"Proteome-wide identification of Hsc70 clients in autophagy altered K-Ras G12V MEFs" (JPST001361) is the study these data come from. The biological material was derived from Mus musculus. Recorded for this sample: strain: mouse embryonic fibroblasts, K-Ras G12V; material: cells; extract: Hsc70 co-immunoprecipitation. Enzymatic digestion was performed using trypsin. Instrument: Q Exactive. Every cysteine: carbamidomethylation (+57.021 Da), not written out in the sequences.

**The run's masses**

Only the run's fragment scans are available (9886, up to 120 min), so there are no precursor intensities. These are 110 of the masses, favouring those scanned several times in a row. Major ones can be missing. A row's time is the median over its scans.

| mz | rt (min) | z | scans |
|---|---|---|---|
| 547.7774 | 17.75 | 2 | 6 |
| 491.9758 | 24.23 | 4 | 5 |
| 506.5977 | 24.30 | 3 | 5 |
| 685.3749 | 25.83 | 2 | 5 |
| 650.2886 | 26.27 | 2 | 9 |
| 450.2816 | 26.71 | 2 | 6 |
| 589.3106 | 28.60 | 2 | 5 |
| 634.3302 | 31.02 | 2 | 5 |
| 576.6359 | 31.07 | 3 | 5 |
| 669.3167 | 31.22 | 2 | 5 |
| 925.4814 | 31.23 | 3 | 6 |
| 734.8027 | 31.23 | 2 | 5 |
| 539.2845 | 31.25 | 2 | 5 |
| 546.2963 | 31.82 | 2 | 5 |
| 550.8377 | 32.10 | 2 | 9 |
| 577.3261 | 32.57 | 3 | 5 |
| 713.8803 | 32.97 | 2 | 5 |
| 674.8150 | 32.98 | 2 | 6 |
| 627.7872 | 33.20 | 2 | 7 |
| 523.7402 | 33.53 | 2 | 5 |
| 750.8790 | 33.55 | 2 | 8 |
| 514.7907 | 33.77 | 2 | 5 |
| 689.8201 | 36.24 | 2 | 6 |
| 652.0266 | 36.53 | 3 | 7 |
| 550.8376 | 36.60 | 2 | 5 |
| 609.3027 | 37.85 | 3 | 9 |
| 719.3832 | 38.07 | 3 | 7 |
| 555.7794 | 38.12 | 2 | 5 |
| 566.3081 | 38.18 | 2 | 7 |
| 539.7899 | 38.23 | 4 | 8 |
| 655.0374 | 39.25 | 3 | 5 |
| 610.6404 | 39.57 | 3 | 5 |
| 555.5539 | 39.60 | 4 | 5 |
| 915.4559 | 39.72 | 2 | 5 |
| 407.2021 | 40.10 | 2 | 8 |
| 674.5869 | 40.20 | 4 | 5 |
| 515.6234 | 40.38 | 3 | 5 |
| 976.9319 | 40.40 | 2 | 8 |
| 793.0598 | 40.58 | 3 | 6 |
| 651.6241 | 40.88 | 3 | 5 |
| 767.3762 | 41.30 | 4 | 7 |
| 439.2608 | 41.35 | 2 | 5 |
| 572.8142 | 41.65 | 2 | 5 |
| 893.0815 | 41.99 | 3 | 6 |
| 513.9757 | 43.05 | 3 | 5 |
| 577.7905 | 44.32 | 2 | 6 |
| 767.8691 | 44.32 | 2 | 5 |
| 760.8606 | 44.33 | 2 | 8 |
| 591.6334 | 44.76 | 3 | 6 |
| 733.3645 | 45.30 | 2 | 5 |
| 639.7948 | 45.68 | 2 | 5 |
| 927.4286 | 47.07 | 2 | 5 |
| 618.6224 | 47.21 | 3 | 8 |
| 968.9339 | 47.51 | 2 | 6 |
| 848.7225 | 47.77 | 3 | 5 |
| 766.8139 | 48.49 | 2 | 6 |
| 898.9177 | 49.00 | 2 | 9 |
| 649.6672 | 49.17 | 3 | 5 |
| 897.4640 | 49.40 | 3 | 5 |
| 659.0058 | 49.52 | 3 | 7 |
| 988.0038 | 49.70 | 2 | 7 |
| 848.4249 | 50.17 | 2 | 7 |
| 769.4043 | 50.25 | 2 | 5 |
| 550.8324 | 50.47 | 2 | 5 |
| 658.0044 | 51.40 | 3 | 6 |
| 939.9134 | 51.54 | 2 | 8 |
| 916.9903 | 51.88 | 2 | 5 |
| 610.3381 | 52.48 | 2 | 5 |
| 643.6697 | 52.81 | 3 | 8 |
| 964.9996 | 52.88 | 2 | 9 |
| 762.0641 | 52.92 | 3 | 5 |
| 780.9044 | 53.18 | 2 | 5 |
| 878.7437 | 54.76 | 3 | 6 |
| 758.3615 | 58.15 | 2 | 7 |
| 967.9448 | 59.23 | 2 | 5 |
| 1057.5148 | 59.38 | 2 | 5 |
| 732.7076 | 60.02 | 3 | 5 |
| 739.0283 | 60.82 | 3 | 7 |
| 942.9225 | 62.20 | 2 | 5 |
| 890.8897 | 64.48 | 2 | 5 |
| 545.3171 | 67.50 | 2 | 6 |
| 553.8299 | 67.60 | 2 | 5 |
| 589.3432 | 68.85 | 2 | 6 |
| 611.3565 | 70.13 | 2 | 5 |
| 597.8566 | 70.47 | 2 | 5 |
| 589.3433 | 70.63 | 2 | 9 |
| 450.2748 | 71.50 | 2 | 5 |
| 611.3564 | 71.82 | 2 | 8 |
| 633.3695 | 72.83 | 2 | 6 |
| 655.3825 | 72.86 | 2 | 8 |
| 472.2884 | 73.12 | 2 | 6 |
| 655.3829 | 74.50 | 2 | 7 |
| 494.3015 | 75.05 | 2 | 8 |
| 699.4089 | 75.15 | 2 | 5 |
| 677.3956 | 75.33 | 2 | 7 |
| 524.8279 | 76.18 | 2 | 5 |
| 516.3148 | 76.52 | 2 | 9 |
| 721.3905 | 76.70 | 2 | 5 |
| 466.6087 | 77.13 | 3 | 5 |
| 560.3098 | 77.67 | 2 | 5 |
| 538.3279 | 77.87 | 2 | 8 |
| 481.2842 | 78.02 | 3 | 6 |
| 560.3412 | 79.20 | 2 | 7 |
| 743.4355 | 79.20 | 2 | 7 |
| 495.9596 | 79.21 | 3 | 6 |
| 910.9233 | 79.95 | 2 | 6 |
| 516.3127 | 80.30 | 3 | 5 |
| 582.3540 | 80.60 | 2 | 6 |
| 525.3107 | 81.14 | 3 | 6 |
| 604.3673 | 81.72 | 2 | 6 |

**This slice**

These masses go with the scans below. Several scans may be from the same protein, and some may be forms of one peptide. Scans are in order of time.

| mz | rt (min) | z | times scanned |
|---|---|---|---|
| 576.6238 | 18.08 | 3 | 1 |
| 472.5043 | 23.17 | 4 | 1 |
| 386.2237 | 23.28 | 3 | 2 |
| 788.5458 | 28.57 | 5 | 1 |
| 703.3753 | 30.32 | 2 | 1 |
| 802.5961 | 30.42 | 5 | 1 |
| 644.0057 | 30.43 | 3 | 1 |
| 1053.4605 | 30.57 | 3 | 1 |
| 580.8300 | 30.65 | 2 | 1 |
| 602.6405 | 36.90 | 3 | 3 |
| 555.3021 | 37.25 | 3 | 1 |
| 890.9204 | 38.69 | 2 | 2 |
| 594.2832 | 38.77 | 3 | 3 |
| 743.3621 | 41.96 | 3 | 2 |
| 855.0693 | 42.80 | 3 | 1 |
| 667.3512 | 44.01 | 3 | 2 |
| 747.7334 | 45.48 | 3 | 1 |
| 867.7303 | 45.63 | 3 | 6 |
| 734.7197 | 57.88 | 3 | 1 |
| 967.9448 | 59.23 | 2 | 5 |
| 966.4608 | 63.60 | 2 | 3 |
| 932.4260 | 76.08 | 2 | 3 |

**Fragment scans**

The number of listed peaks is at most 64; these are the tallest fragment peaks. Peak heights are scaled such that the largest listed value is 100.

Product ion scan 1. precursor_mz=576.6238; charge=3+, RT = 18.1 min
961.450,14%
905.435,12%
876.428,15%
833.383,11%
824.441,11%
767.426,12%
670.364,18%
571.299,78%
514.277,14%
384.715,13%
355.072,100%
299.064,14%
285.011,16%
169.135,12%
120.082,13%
Likeliest peptide: TERFGQGGAGPVGGQGPR
How sure: 0.90
From: Splicing factor, proline- and glutamine-rich (Sfpq, Q8VIJ6)
Ions assigned: immonium F = 120.082 | y5 = 514.277 | y6 = 571.299 | y7 = 670.364 | y8 = 767.426 | y9 = 824.441 | b8 = 833.383 | b10 = 961.450

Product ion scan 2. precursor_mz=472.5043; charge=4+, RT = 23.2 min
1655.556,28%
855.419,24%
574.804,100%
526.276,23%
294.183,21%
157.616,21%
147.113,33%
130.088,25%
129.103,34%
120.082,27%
Likeliest peptide: KQAGPASVPLRTEEEFK
How sure: 0.90
From: Protein disulfide-isomerase A3 (Pdia3, P27773)
Ions assigned: immonium F = 120.082 | y1-H2O = 129.103 | y1-NH3 = 130.088 | y1 = 147.113 | y2 = 294.183 | y8++ = 526.276 | y9++ = 574.804

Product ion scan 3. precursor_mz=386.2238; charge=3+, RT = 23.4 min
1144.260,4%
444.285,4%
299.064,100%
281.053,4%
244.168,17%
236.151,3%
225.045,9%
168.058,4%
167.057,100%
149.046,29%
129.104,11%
Likeliest peptide: KELVLESNPK
How sure: 0.60
From: DNA repair endonuclease XPF (Ercc4, Q9QZD4), if the peptide is right
Ions assigned: y1-H2O = 129.104 | y2 = 244.168

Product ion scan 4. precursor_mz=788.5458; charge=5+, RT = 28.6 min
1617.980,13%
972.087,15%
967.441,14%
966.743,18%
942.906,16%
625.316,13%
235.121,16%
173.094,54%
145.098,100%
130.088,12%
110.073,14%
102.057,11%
Likeliest peptide: TAMSTPHVAEPAENEHDEQDENGAEASAELRADAM[Oxidation]AK
How sure: 0.50
Alternative assignments: TAM[Oxidation]STPHVAEPAENEHDEQDENGAEASAELRADAMAK [0.10]
Same sequence; the site is what is uncertain.
From: Moesin (Msn, P26041), if the peptide is right
Ions assigned (first sequence): immonium H = 110.073 | y1-NH3 = 130.088 | a2 = 145.098 | b2 = 173.094 | PH internal = 235.121 | y12++ = 625.316 | y27+++ = 972.087

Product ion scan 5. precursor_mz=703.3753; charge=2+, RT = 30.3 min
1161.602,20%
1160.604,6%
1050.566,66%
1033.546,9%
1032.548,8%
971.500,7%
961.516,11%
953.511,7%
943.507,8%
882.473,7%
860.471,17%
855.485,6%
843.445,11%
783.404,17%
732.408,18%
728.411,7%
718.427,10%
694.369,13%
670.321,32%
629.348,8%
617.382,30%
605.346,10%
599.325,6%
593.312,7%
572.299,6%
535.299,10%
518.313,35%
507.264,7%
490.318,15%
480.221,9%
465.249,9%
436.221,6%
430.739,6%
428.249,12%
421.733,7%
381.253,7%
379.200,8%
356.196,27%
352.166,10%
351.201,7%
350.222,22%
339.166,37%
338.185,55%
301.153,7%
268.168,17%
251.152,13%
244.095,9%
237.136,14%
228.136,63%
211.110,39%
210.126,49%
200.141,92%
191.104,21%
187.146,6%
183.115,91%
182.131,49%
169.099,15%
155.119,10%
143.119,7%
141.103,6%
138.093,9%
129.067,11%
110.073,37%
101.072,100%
Likeliest peptide: QVQPAVLHVDQTA
How sure: 0.99
From: Caveolae-associated protein 2 (Cavin2, Q63918)
Ions assigned: a1 = 101.072 | immonium H = 110.073 | PA-CO internal = 141.103 | PA internal = 169.099 | y2 = 191.104 | a2 = 200.141 | b2-H2O = 210.126 | b2-NH3 = 211.110 | b2 = 228.136 | HV internal = 237.136 | DQ internal = 244.095 | LH internal = 251.152 | PAV internal = 268.168 | y3-H2O = 301.153 | b3-H2O = 338.185 | b3-NH3 = 339.166 | VLH internal = 350.222 | HVD internal = 352.166 | b3 = 356.196 | PAVL internal = 381.253 | b8-H2O++ = 428.249 | b4-NH3 = 436.221 | LHVD internal = 465.249 | HVDQ internal = 480.221 | b5-NH3 = 507.264 | PAVLH internal = 518.313 | b10-H2O++ = 535.299 | b11-H2O++ = 599.325 | b6-H2O = 605.346 | PAVLHV internal = 617.382 | y6 = 670.321 | prec-H2O++ = 694.369 | b7-H2O = 718.427 | y7 = 783.404 | b8-H2O = 855.485 | y8 = 882.473 | y9 = 953.511 | y10-H2O = 1032.548 | y10-NH3 = 1033.546 | y10 = 1050.566 | y11-NH3 = 1161.602

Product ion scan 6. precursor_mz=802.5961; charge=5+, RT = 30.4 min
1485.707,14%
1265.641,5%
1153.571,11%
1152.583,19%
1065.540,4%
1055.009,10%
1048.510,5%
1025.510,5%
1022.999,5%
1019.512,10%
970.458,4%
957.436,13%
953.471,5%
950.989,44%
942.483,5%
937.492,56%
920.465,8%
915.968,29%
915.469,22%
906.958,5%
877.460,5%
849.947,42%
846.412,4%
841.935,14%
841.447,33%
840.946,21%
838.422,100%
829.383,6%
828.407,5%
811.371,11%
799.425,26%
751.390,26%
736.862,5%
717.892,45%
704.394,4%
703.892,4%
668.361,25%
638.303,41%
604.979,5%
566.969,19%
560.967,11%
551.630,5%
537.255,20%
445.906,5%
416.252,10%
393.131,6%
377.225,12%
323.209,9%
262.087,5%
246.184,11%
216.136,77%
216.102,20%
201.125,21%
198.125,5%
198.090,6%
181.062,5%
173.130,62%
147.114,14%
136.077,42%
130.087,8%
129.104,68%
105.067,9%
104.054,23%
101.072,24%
Likeliest peptide: SISKPEGTPRGPQVYTMAPPKEEM[Oxidation]TQSQVSITCMVK
How sure: 0.98
Ions assigned: immonium Q = 101.072 | immonium M = 104.054 | y1-H2O = 129.104 | y1-NH3 = 130.087 | immonium Y = 136.077 | y1 = 147.114 | a2 = 173.130 | SK-H2O internal = 198.125 | b2 = 201.125 | SK internal = 216.136 | y2 = 246.184 | TC internal = 262.087 | PPK internal = 323.209 | y3 = 377.225 | TCM internal = 393.131 | b4 = 416.252 | b13+++ = 445.906 | y4 = 537.255 | b16+++ = 566.969 | y5 = 638.303 | b13++ = 668.361 | b14++ = 717.892 | y6 = 751.390 | b15++ = 799.425 | y14++ = 829.383 | y7 = 838.422 | b16-H2O++ = 840.946 | b16-H2O++ isotope = 841.447 | b16++ = 849.947 | b17-NH3++ = 906.958 | b17++ = 915.469 | b17++ isotope = 915.968 | y8-NH3 = 920.465 | y8 = 937.492 | b18-NH3++ = 942.483 | b18++ = 950.989 | y9-NH3 = 1048.510 | y18++ = 1055.009 | y9 = 1065.540 | y10 = 1152.583

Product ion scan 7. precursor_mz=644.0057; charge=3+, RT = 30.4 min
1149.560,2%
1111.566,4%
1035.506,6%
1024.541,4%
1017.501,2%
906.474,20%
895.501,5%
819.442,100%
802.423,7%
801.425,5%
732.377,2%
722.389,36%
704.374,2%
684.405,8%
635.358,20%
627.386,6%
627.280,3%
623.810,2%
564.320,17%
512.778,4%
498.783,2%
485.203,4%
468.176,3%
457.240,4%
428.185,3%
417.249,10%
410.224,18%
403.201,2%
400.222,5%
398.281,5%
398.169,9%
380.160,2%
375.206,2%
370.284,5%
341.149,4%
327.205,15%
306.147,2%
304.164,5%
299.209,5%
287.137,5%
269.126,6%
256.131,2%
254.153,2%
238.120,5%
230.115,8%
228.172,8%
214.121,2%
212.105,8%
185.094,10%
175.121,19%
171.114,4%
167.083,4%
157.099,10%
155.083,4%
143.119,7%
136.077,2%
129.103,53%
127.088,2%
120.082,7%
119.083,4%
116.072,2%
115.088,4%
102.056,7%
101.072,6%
Likeliest peptide: VKGITQGPNESPSAFLER
How sure: 0.98
From: Gag-Pol polyprotein (Mela, P70355)
Ions assigned: immonium Q = 101.072 | immonium E = 102.056 | immonium F = 120.082 | GP-CO internal = 127.088 | GI-CO internal = 143.119 | GP internal = 155.083 | SP-CO internal = 157.099 | SP-H2O internal = 167.083 | GI internal = 171.114 | y1 = 175.121 | SP internal = 185.094 | PN internal = 212.105 | b2 = 228.172 | TQ internal = 230.115 | PSA-H2O internal = 238.120 | PSA internal = 256.131 | GPN internal = 269.126 | y2-NH3 = 287.137 | KGI internal = 299.209 | y2 = 304.164 | SAF internal = 306.147 | PNE internal = 341.149 | a4 = 370.284 | GPNE internal = 398.169 | b4 = 398.281 | y3-NH3 = 400.222 | PSAF internal = 403.201 | y7++ = 410.224 | y3 = 417.249 | b10++ = 512.778 | y4 = 564.320 | y11++ = 623.810 | b6 = 627.386 | y5 = 635.358 | b7 = 684.405 | y6-H2O = 704.374 | y6 = 722.389 | y7-H2O = 801.425 | y7-NH3 = 802.423 | y7 = 819.442 | b9 = 895.501 | y8 = 906.474 | y9-H2O = 1017.501 | b10 = 1024.541 | y9 = 1035.506 | b11 = 1111.566 | y10 = 1149.560

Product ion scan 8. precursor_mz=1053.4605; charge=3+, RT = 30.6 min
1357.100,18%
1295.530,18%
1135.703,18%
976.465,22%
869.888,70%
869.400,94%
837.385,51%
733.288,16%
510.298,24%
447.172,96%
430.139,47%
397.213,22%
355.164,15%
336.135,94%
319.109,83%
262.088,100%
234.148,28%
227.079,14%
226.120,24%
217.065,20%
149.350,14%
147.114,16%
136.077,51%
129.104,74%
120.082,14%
Likeliest peptide: M[Oxidation]NGQPQENYKNTPPTM[Oxidation]DTDGSYFLYSK
How sure: 0.90
Ions assigned: immonium F = 120.082 | y1-H2O = 129.104 | immonium Y = 136.077 | y1 = 147.114 | QP internal = 226.120 | y2 = 234.148 | b2 = 262.088 | b3 = 319.109 | PQE internal = 355.164 | y3 = 397.213 | b4-NH3 = 430.139 | b4 = 447.172 | y4 = 510.298 | y15++ = 869.400

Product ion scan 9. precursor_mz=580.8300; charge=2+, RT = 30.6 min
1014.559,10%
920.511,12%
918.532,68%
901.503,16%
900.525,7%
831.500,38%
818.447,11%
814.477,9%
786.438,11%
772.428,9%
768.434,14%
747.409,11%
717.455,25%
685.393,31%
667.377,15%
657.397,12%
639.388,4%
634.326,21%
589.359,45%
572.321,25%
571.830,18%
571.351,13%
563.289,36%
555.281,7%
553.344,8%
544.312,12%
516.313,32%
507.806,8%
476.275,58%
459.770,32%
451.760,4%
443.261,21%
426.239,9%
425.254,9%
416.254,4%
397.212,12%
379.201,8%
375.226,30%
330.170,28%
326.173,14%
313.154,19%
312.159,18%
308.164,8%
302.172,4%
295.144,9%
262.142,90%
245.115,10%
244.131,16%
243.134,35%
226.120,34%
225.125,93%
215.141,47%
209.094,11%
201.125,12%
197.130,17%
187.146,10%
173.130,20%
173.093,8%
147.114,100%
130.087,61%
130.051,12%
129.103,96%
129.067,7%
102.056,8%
Likeliest peptide: [Acetyl]-SLSNKLTLDK
How sure: 0.99
From: Phosphoglycerate kinase 1 (Pgk1, P09411)
Ions assigned: a1 = 102.056 | y1-H2O = 129.103 | b1 = 130.051 | y1-NH3 = 130.087 | y1 = 147.114 | LS-CO internal = 173.130 | LS internal = 201.125 | a2 = 215.141 | b2-H2O = 225.125 | b2 = 243.134 | y2-H2O = 244.131 | y2-NH3 = 245.115 | y2 = 262.142 | a3 = 302.172 | b3-H2O = 312.159 | b3 = 330.170 | y3 = 375.226 | y7++ = 416.254 | y8++ = 459.770 | y4 = 476.275 | y9++ = 516.313 | b5-NH3 = 555.281 | y5-H2O = 571.351 | prec-H2O++ = 571.830 | prec-NH3++ = 572.321 | y5 = 589.359 | a6 = 657.397 | b6-H2O = 667.377 | b6 = 685.393 | y6 = 717.455 | b7-H2O = 768.434 | b7 = 786.438 | y7-NH3 = 814.477 | y7 = 831.500 | y8-H2O = 900.525 | y8-NH3 = 901.503 | y8 = 918.532 | b9 = 1014.559

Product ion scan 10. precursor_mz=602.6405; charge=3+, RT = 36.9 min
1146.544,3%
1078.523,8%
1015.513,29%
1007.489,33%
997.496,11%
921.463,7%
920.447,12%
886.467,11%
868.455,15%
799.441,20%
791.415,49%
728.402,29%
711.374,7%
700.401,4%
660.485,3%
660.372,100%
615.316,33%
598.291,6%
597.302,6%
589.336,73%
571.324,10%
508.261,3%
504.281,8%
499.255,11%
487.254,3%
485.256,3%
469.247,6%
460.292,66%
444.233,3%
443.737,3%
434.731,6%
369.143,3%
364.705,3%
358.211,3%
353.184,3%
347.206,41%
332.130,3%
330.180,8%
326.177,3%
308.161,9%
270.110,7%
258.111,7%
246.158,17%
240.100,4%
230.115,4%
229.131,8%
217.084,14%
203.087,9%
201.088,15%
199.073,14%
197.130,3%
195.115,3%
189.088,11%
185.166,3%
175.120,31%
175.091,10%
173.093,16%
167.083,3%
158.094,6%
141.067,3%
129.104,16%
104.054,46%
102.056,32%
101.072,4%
Likeliest peptide: KTQEQLASEMAELTAR
How sure: 0.99
From: Moesin (Msn, P26041)
Ions assigned: immonium Q = 101.072 | immonium E = 102.056 | immonium M = 104.054 | y1-NH3 = 158.094 | TA internal = 173.093 | MA-CO internal = 175.091 | y1 = 175.120 | SE-CO internal = 189.088 | SE-H2O internal = 199.073 | AE internal = 201.088 | MA internal = 203.087 | SE internal = 217.084 | y2-NH3 = 229.131 | TQ internal = 230.115 | QE-H2O internal = 240.100 | y2 = 246.158 | QE internal = 258.111 | b5++ = 308.161 | y3-NH3 = 330.180 | EMA internal = 332.130 | y3 = 347.206 | b3 = 358.211 | b6++ = 364.705 | b8-H2O++ = 434.731 | b8++ = 443.737 | y4 = 460.292 | b4-H2O = 469.247 | b4 = 487.254 | b9-H2O++ = 499.255 | b9++ = 508.261 | y5-H2O = 571.324 | y5 = 589.336 | b5-H2O = 597.302 | b5-NH3 = 598.291 | b5 = 615.316 | y6 = 660.372 | a6 = 700.401 | b6-NH3 = 711.374 | b6 = 728.402 | y7 = 791.415 | b7 = 799.441 | b8-H2O = 868.455 | b8 = 886.467 | b9-H2O = 997.496 | y9 = 1007.489 | b9 = 1015.513 | y10 = 1078.523 | b10 = 1146.544

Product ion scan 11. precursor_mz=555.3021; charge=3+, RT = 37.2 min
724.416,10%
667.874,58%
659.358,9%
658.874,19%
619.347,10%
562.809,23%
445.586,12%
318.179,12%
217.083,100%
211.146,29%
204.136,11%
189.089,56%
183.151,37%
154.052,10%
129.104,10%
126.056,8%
Likeliest peptide: SELPIVHRDWLNGK
How sure: 0.90
Ions assigned: y1-H2O = 129.104 | LP-CO internal = 183.151 | a2 = 189.089 | y2 = 204.136 | LP internal = 211.146 | b2 = 217.083 | y3 = 318.179 | y11+++ = 445.586 | y9++ = 562.809 | y10++ = 619.347 | y11-H2O++ = 658.874 | y11-NH3++ = 659.358 | y11++ = 667.874 | y12++ = 724.416

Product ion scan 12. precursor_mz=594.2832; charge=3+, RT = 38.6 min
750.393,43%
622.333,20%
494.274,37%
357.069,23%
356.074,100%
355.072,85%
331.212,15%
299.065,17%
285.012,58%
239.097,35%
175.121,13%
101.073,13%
Likeliest peptide: VDATEESDLAQQYGVR
How sure: 0.90
From: Protein disulfide-isomerase (P4hb, P09103)
Ions assigned: immonium Q = 101.073 | y1 = 175.121 | y3 = 331.212 | y4 = 494.274 | y5 = 622.333 | y6 = 750.393

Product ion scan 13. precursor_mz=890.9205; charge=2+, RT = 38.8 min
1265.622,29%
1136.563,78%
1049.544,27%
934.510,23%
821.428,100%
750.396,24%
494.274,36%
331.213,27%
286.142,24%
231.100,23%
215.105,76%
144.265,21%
The same neutral mass as scan 12, at another charge and at about the same time. The peaks in common include that scan's y3, y4 and y6.
Likeliest peptide: VDATEESDLAQQYGVR
How sure: 0.99
From: Protein disulfide-isomerase (P4hb, P09103)
Ions assigned: b2 = 215.105 | TE internal = 231.100 | b3 = 286.142 | y3 = 331.213 | y4 = 494.274 | y6 = 750.396 | y7 = 821.428 | y8 = 934.510 | y9 = 1049.544 | y10 = 1136.563 | y11 = 1265.622

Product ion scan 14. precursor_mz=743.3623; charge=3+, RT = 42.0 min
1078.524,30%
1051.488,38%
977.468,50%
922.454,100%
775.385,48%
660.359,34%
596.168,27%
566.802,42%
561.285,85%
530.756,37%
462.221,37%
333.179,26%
Likeliest peptide: YLRSVGDGETVEFDVVEGEK
How sure: 0.90
From: Y-box-binding protein 3 (Ybx3, Q9JKB3) (or a close relative)
Ions assigned: y3 = 333.179 | y4 = 462.221 | b10-H2O++ = 530.756 | y5 = 561.285 | y6 = 660.359 | y7 = 775.385 | y8 = 922.454 | b9 = 977.468 | y9 = 1051.488 | b10 = 1078.524

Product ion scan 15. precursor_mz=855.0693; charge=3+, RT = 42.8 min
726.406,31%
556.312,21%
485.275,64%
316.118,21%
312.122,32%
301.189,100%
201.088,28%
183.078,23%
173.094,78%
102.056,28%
Likeliest peptide: EAEADLSFQSFHSTQTDLAPSPGK
How sure: 0.60
From: Ankycorbin (Rai14, Q9EP71), if the peptide is right
Ions assigned: a1 = 102.056 | a2 = 173.094 | b2-H2O = 183.078 | b2 = 201.088 | y3 = 301.189 | b3-H2O = 312.122 | y5 = 485.275 | y6 = 556.312

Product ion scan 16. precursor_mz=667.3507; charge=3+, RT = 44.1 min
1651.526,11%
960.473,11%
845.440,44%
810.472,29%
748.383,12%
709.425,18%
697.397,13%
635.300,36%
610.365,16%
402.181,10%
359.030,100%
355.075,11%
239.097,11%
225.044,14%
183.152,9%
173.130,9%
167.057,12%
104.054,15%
Likeliest peptide: ISPKGVDIVMDPLGGSDTAK
How sure: 0.90
From: Synaptic vesicle membrane protein VAT-1 homolog (Vat1, Q62465)
Ions assigned: immonium M = 104.054 | a2 = 173.130 | y7 = 635.300 | b7 = 697.397 | y8 = 748.383 | b8 = 810.472 | y9 = 845.440 | y10 = 960.473

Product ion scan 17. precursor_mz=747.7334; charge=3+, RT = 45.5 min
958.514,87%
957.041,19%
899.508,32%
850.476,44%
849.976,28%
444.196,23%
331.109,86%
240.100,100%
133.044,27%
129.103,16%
Likeliest peptide: [Acetyl]-ACGLVASNLNLKPGECLKVR
How sure: 0.60
From: Galectin-1 (Lgals1, P16045), if the peptide is right
Ions assigned: immonium C(cam) = 133.044 | b3 = 331.109 | b4 = 444.196 | y15++ = 849.976 | y15++ isotope = 850.476 | y16++ = 899.508 | y8 = 958.514

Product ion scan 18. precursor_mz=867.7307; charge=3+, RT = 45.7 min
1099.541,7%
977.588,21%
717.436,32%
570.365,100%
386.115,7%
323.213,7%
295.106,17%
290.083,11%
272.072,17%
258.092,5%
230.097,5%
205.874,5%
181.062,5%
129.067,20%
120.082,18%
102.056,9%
Likeliest peptide: ECNPCGCTGSEVSSVFIFPPKTK
How sure: 0.60
Ions assigned: a1 = 102.056 | immonium F = 120.082 | PC-CO internal = 230.097 | PC internal = 258.092 | b2-H2O = 272.072 | b2 = 290.083 | PPK internal = 323.213 | b3-H2O = 386.115 | y5 = 570.365 | y6 = 717.436 | y8 = 977.588 | y20++ = 1099.541

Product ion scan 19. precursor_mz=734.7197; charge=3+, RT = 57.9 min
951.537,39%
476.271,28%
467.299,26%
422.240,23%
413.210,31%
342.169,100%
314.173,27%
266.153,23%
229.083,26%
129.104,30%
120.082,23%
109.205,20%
Likeliest peptide: [Acetyl]-ADLANEEKPAVAPSVFVFQK
How sure: 0.90
From: Ran-binding protein 3 (Ranbp3, Q9CT10)
Ions assigned: immonium F = 120.082 | y1-H2O = 129.104 | b2 = 229.083 | a3 = 314.173 | b3 = 342.169 | b4 = 413.210 | y3 = 422.240 | y8++ = 476.271 | y8 = 951.537

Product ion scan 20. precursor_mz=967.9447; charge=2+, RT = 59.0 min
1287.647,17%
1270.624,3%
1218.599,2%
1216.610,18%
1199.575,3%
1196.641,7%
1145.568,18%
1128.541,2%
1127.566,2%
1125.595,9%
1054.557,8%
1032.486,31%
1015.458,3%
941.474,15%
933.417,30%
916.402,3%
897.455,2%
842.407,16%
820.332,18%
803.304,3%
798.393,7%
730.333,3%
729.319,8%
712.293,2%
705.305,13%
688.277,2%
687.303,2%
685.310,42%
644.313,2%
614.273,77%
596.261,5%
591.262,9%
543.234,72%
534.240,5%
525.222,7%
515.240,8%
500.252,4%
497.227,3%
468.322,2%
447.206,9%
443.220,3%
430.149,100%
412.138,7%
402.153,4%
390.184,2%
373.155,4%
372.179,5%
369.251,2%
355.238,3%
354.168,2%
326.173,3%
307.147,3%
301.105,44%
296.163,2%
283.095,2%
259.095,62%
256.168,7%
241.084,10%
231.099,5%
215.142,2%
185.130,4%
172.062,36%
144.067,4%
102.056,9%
Likeliest peptide: unidentified

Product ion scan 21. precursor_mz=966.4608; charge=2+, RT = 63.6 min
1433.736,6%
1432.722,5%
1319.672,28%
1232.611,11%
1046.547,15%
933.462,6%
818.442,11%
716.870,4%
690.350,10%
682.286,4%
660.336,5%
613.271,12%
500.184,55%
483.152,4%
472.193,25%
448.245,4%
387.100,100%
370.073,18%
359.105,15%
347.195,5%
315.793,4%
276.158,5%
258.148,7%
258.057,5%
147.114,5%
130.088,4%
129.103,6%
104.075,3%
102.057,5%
Likeliest peptide: CN[Ammonia-loss]EIISWLDKNQTAEK
How sure: 0.75
From: Heat shock cognate 71 kDa protein (Hspa8, P63017), if the peptide is right
Ions assigned: immonium E = 102.057 | y1-H2O = 129.103 | y1-NH3 = 130.088 | y1 = 147.114 | b2 = 258.057 | y2-H2O = 258.148 | y2 = 276.158 | y3 = 347.195 | a3 = 359.105 | b3-NH3 = 370.073 | b3 = 387.100 | y4 = 448.245 | a4 = 472.193 | b4-NH3 = 483.152 | b4 = 500.184 | b5 = 613.271 | y11++ = 660.336 | b6-H2O = 682.286 | y6 = 690.350 | y12++ = 716.870 | y7 = 818.442 | y8 = 933.462 | y9 = 1046.547 | y11 = 1319.672

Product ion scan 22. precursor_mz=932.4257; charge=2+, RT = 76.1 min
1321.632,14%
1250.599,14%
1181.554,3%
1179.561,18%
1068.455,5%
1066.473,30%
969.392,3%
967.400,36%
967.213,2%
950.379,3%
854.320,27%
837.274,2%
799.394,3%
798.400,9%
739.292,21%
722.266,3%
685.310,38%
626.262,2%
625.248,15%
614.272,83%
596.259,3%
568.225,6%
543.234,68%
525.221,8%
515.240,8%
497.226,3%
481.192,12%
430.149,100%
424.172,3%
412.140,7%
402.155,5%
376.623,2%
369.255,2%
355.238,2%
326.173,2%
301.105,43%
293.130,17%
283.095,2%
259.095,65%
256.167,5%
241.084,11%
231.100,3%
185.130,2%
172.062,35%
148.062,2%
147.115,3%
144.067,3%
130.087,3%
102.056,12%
Likeliest peptide: none found

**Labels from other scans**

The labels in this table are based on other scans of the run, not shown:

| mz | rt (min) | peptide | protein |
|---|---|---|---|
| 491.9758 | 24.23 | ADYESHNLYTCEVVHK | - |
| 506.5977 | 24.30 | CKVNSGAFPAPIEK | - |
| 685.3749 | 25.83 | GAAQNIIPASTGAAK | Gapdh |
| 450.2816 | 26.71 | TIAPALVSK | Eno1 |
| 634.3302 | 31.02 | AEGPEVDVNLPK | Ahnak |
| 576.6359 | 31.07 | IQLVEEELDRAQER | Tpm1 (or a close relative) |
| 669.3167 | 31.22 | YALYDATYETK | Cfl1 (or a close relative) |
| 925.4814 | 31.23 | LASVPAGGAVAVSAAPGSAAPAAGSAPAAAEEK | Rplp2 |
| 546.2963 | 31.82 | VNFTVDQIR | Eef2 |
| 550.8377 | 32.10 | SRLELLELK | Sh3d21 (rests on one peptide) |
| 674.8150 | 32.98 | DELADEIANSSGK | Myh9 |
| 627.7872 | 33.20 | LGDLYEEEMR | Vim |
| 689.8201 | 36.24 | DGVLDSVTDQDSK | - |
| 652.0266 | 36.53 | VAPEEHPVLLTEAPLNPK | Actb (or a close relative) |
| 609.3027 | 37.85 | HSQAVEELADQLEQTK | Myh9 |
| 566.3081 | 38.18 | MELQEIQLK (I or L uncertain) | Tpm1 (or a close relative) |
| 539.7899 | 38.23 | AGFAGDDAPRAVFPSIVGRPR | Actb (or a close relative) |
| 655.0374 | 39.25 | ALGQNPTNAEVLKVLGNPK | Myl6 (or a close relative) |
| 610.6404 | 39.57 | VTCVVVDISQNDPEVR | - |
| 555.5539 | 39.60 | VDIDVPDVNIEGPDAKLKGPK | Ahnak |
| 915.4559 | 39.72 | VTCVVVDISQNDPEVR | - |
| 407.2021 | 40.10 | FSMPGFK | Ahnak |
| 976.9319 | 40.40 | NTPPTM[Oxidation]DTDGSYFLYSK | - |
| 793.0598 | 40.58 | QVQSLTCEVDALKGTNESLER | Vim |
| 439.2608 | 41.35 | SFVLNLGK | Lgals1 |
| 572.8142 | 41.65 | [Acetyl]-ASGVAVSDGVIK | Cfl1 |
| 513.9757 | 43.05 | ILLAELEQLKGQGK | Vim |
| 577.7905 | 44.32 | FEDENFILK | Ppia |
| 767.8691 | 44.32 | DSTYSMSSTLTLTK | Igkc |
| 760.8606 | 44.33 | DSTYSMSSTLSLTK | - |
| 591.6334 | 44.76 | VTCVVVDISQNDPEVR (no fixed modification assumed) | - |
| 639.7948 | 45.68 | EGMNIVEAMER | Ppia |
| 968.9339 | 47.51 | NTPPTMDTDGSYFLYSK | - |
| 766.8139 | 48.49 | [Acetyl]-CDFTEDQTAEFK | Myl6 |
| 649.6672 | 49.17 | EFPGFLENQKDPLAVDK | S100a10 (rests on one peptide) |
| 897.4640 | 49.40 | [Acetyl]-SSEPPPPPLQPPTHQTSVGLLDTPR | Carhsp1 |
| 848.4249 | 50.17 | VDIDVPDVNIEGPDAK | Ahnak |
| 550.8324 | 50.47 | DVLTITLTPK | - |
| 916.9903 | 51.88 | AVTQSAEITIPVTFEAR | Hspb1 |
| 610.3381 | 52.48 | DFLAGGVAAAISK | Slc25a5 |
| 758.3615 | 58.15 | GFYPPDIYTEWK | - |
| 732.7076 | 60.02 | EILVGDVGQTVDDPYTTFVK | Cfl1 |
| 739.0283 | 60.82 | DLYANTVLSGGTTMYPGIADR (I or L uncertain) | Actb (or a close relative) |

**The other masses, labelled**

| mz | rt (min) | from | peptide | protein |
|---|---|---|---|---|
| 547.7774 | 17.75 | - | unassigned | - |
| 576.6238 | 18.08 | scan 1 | TERFGQGGAGPVGGQGPR | Sfpq |
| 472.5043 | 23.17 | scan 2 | KQAGPASVPLRTEEEFK | Pdia3 |
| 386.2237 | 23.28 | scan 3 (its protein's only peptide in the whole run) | KELVLESNPK (uncertain) | Ercc4, if the peptide is right (rests on one peptide) |
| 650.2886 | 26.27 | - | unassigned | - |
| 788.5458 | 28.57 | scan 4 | TAMSTPHVAEPAENEHDEQDENGAEASAELRADAM[Oxidation]AK (uncertain) | Msn, if the peptide is right |
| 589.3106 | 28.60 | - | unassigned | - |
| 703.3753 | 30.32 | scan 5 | QVQPAVLHVDQTA | Cavin2 |
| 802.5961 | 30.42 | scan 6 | SISKPEGTPRGPQVYTMAPPKEEM[Oxidation]TQSQVSITCMVK | - |
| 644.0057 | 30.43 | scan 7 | VKGITQGPNESPSAFLER | Mela |
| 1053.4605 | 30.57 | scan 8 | M[Oxidation]NGQPQENYKNTPPTM[Oxidation]DTDGSYFLYSK | - |
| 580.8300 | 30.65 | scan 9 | [Acetyl]-SLSNKLTLDK | Pgk1 |
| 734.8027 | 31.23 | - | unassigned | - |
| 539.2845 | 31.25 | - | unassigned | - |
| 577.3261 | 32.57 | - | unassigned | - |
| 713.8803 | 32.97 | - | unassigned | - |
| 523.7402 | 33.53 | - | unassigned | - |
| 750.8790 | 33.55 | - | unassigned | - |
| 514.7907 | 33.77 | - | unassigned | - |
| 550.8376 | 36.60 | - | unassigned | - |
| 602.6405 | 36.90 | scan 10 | KTQEQLASEMAELTAR | Msn |
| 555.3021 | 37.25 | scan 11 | SELPIVHRDWLNGK | - |
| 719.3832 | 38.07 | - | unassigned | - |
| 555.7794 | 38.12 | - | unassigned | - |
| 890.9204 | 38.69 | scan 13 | VDATEESDLAQQYGVR | P4hb |
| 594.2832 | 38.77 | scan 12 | VDATEESDLAQQYGVR | P4hb |
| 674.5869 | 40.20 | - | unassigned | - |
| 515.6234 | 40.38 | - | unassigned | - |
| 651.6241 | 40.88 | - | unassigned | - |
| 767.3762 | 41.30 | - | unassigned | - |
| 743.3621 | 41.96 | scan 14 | YLRSVGDGETVEFDVVEGEK | Ybx3 (or a close relative) |
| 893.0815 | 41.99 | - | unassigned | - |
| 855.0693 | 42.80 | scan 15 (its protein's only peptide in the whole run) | EAEADLSFQSFHSTQTDLAPSPGK (uncertain) | Rai14, if the peptide is right (rests on one peptide) |
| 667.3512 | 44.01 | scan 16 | ISPKGVDIVMDPLGGSDTAK | Vat1 |
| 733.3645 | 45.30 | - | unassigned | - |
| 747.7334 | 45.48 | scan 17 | [Acetyl]-ACGLVASNLNLKPGECLKVR (uncertain) | Lgals1, if the peptide is right |
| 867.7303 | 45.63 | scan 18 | ECNPCGCTGSEVSSVFIFPPKTK (uncertain) | - |
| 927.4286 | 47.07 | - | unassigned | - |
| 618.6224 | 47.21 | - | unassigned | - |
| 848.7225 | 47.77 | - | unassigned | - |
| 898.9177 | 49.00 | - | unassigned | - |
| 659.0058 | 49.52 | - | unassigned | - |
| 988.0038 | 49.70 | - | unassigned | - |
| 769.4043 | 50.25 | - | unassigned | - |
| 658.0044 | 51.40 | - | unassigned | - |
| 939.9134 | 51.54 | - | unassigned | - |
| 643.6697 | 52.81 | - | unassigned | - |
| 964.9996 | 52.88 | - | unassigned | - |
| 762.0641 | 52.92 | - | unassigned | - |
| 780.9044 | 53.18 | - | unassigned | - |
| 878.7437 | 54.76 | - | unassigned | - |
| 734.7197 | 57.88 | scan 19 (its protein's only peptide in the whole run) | [Acetyl]-ADLANEEKPAVAPSVFVFQK | Ranbp3 (rests on one peptide) |
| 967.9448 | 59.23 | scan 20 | unassigned | - |
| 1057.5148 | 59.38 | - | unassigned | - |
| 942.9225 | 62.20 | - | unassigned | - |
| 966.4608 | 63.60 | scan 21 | CN[Ammonia-loss]EIISWLDKNQTAEK (uncertain) | Hspa8, if the peptide is right |
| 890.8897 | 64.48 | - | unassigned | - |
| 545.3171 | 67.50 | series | probably an ethoxylated polymer, in a series with steps of C2H4O | - |
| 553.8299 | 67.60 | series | probably an ethoxylated polymer, in a series with steps of C2H4O | - |
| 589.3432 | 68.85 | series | probably an ethoxylated polymer, in a series with steps of C2H4O | - |
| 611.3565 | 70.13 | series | probably an ethoxylated polymer, in a series with steps of C2H4O | - |
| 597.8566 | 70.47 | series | probably an ethoxylated polymer, in a series with steps of C2H4O | - |
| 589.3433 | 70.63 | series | probably an ethoxylated polymer, in a series with steps of C2H4O | - |
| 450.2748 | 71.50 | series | probably an ethoxylated polymer, in a series with steps of C2H4O | - |
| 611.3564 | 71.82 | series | probably an ethoxylated polymer, in a series with steps of C2H4O | - |
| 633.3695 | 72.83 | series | probably an ethoxylated polymer, in a series with steps of C2H4O | - |
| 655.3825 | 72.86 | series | probably an ethoxylated polymer, in a series with steps of C2H4O | - |
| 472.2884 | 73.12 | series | probably an ethoxylated polymer, in a series with steps of C2H4O | - |
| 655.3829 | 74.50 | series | probably an ethoxylated polymer, in a series with steps of C2H4O | - |
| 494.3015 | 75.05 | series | probably an ethoxylated polymer, in a series with steps of C2H4O | - |
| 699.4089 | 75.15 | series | probably an ethoxylated polymer, in a series with steps of C2H4O | - |
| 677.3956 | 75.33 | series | probably an ethoxylated polymer, in a series with steps of C2H4O | - |
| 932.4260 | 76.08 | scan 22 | unassigned | - |
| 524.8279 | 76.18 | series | probably an ethoxylated polymer, in a series with steps of C2H4O | - |
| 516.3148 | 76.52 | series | probably an ethoxylated polymer, in a series with steps of C2H4O | - |
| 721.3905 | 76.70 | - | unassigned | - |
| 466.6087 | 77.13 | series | probably an ethoxylated polymer, in a series with steps of C2H4O | - |
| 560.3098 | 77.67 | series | probably an ethoxylated polymer, in a series with steps of C2H4O | - |
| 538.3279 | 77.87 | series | probably an ethoxylated polymer, in a series with steps of C2H4O | - |
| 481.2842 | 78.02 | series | probably an ethoxylated polymer, in a series with steps of C2H4O | - |
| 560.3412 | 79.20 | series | probably an ethoxylated polymer, in a series with steps of C2H4O | - |
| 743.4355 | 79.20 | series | probably an ethoxylated polymer, in a series with steps of C2H4O | - |
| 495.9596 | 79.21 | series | probably an ethoxylated polymer, in a series with steps of C2H4O | - |
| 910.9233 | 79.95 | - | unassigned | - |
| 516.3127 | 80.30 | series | probably an ethoxylated polymer, in a series with steps of C2H4O | - |
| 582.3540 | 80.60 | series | probably an ethoxylated polymer, in a series with steps of C2H4O | - |
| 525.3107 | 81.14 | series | probably an ethoxylated polymer, in a series with steps of C2H4O | - |
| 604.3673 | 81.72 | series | probably an ethoxylated polymer, in a series with steps of C2H4O | - |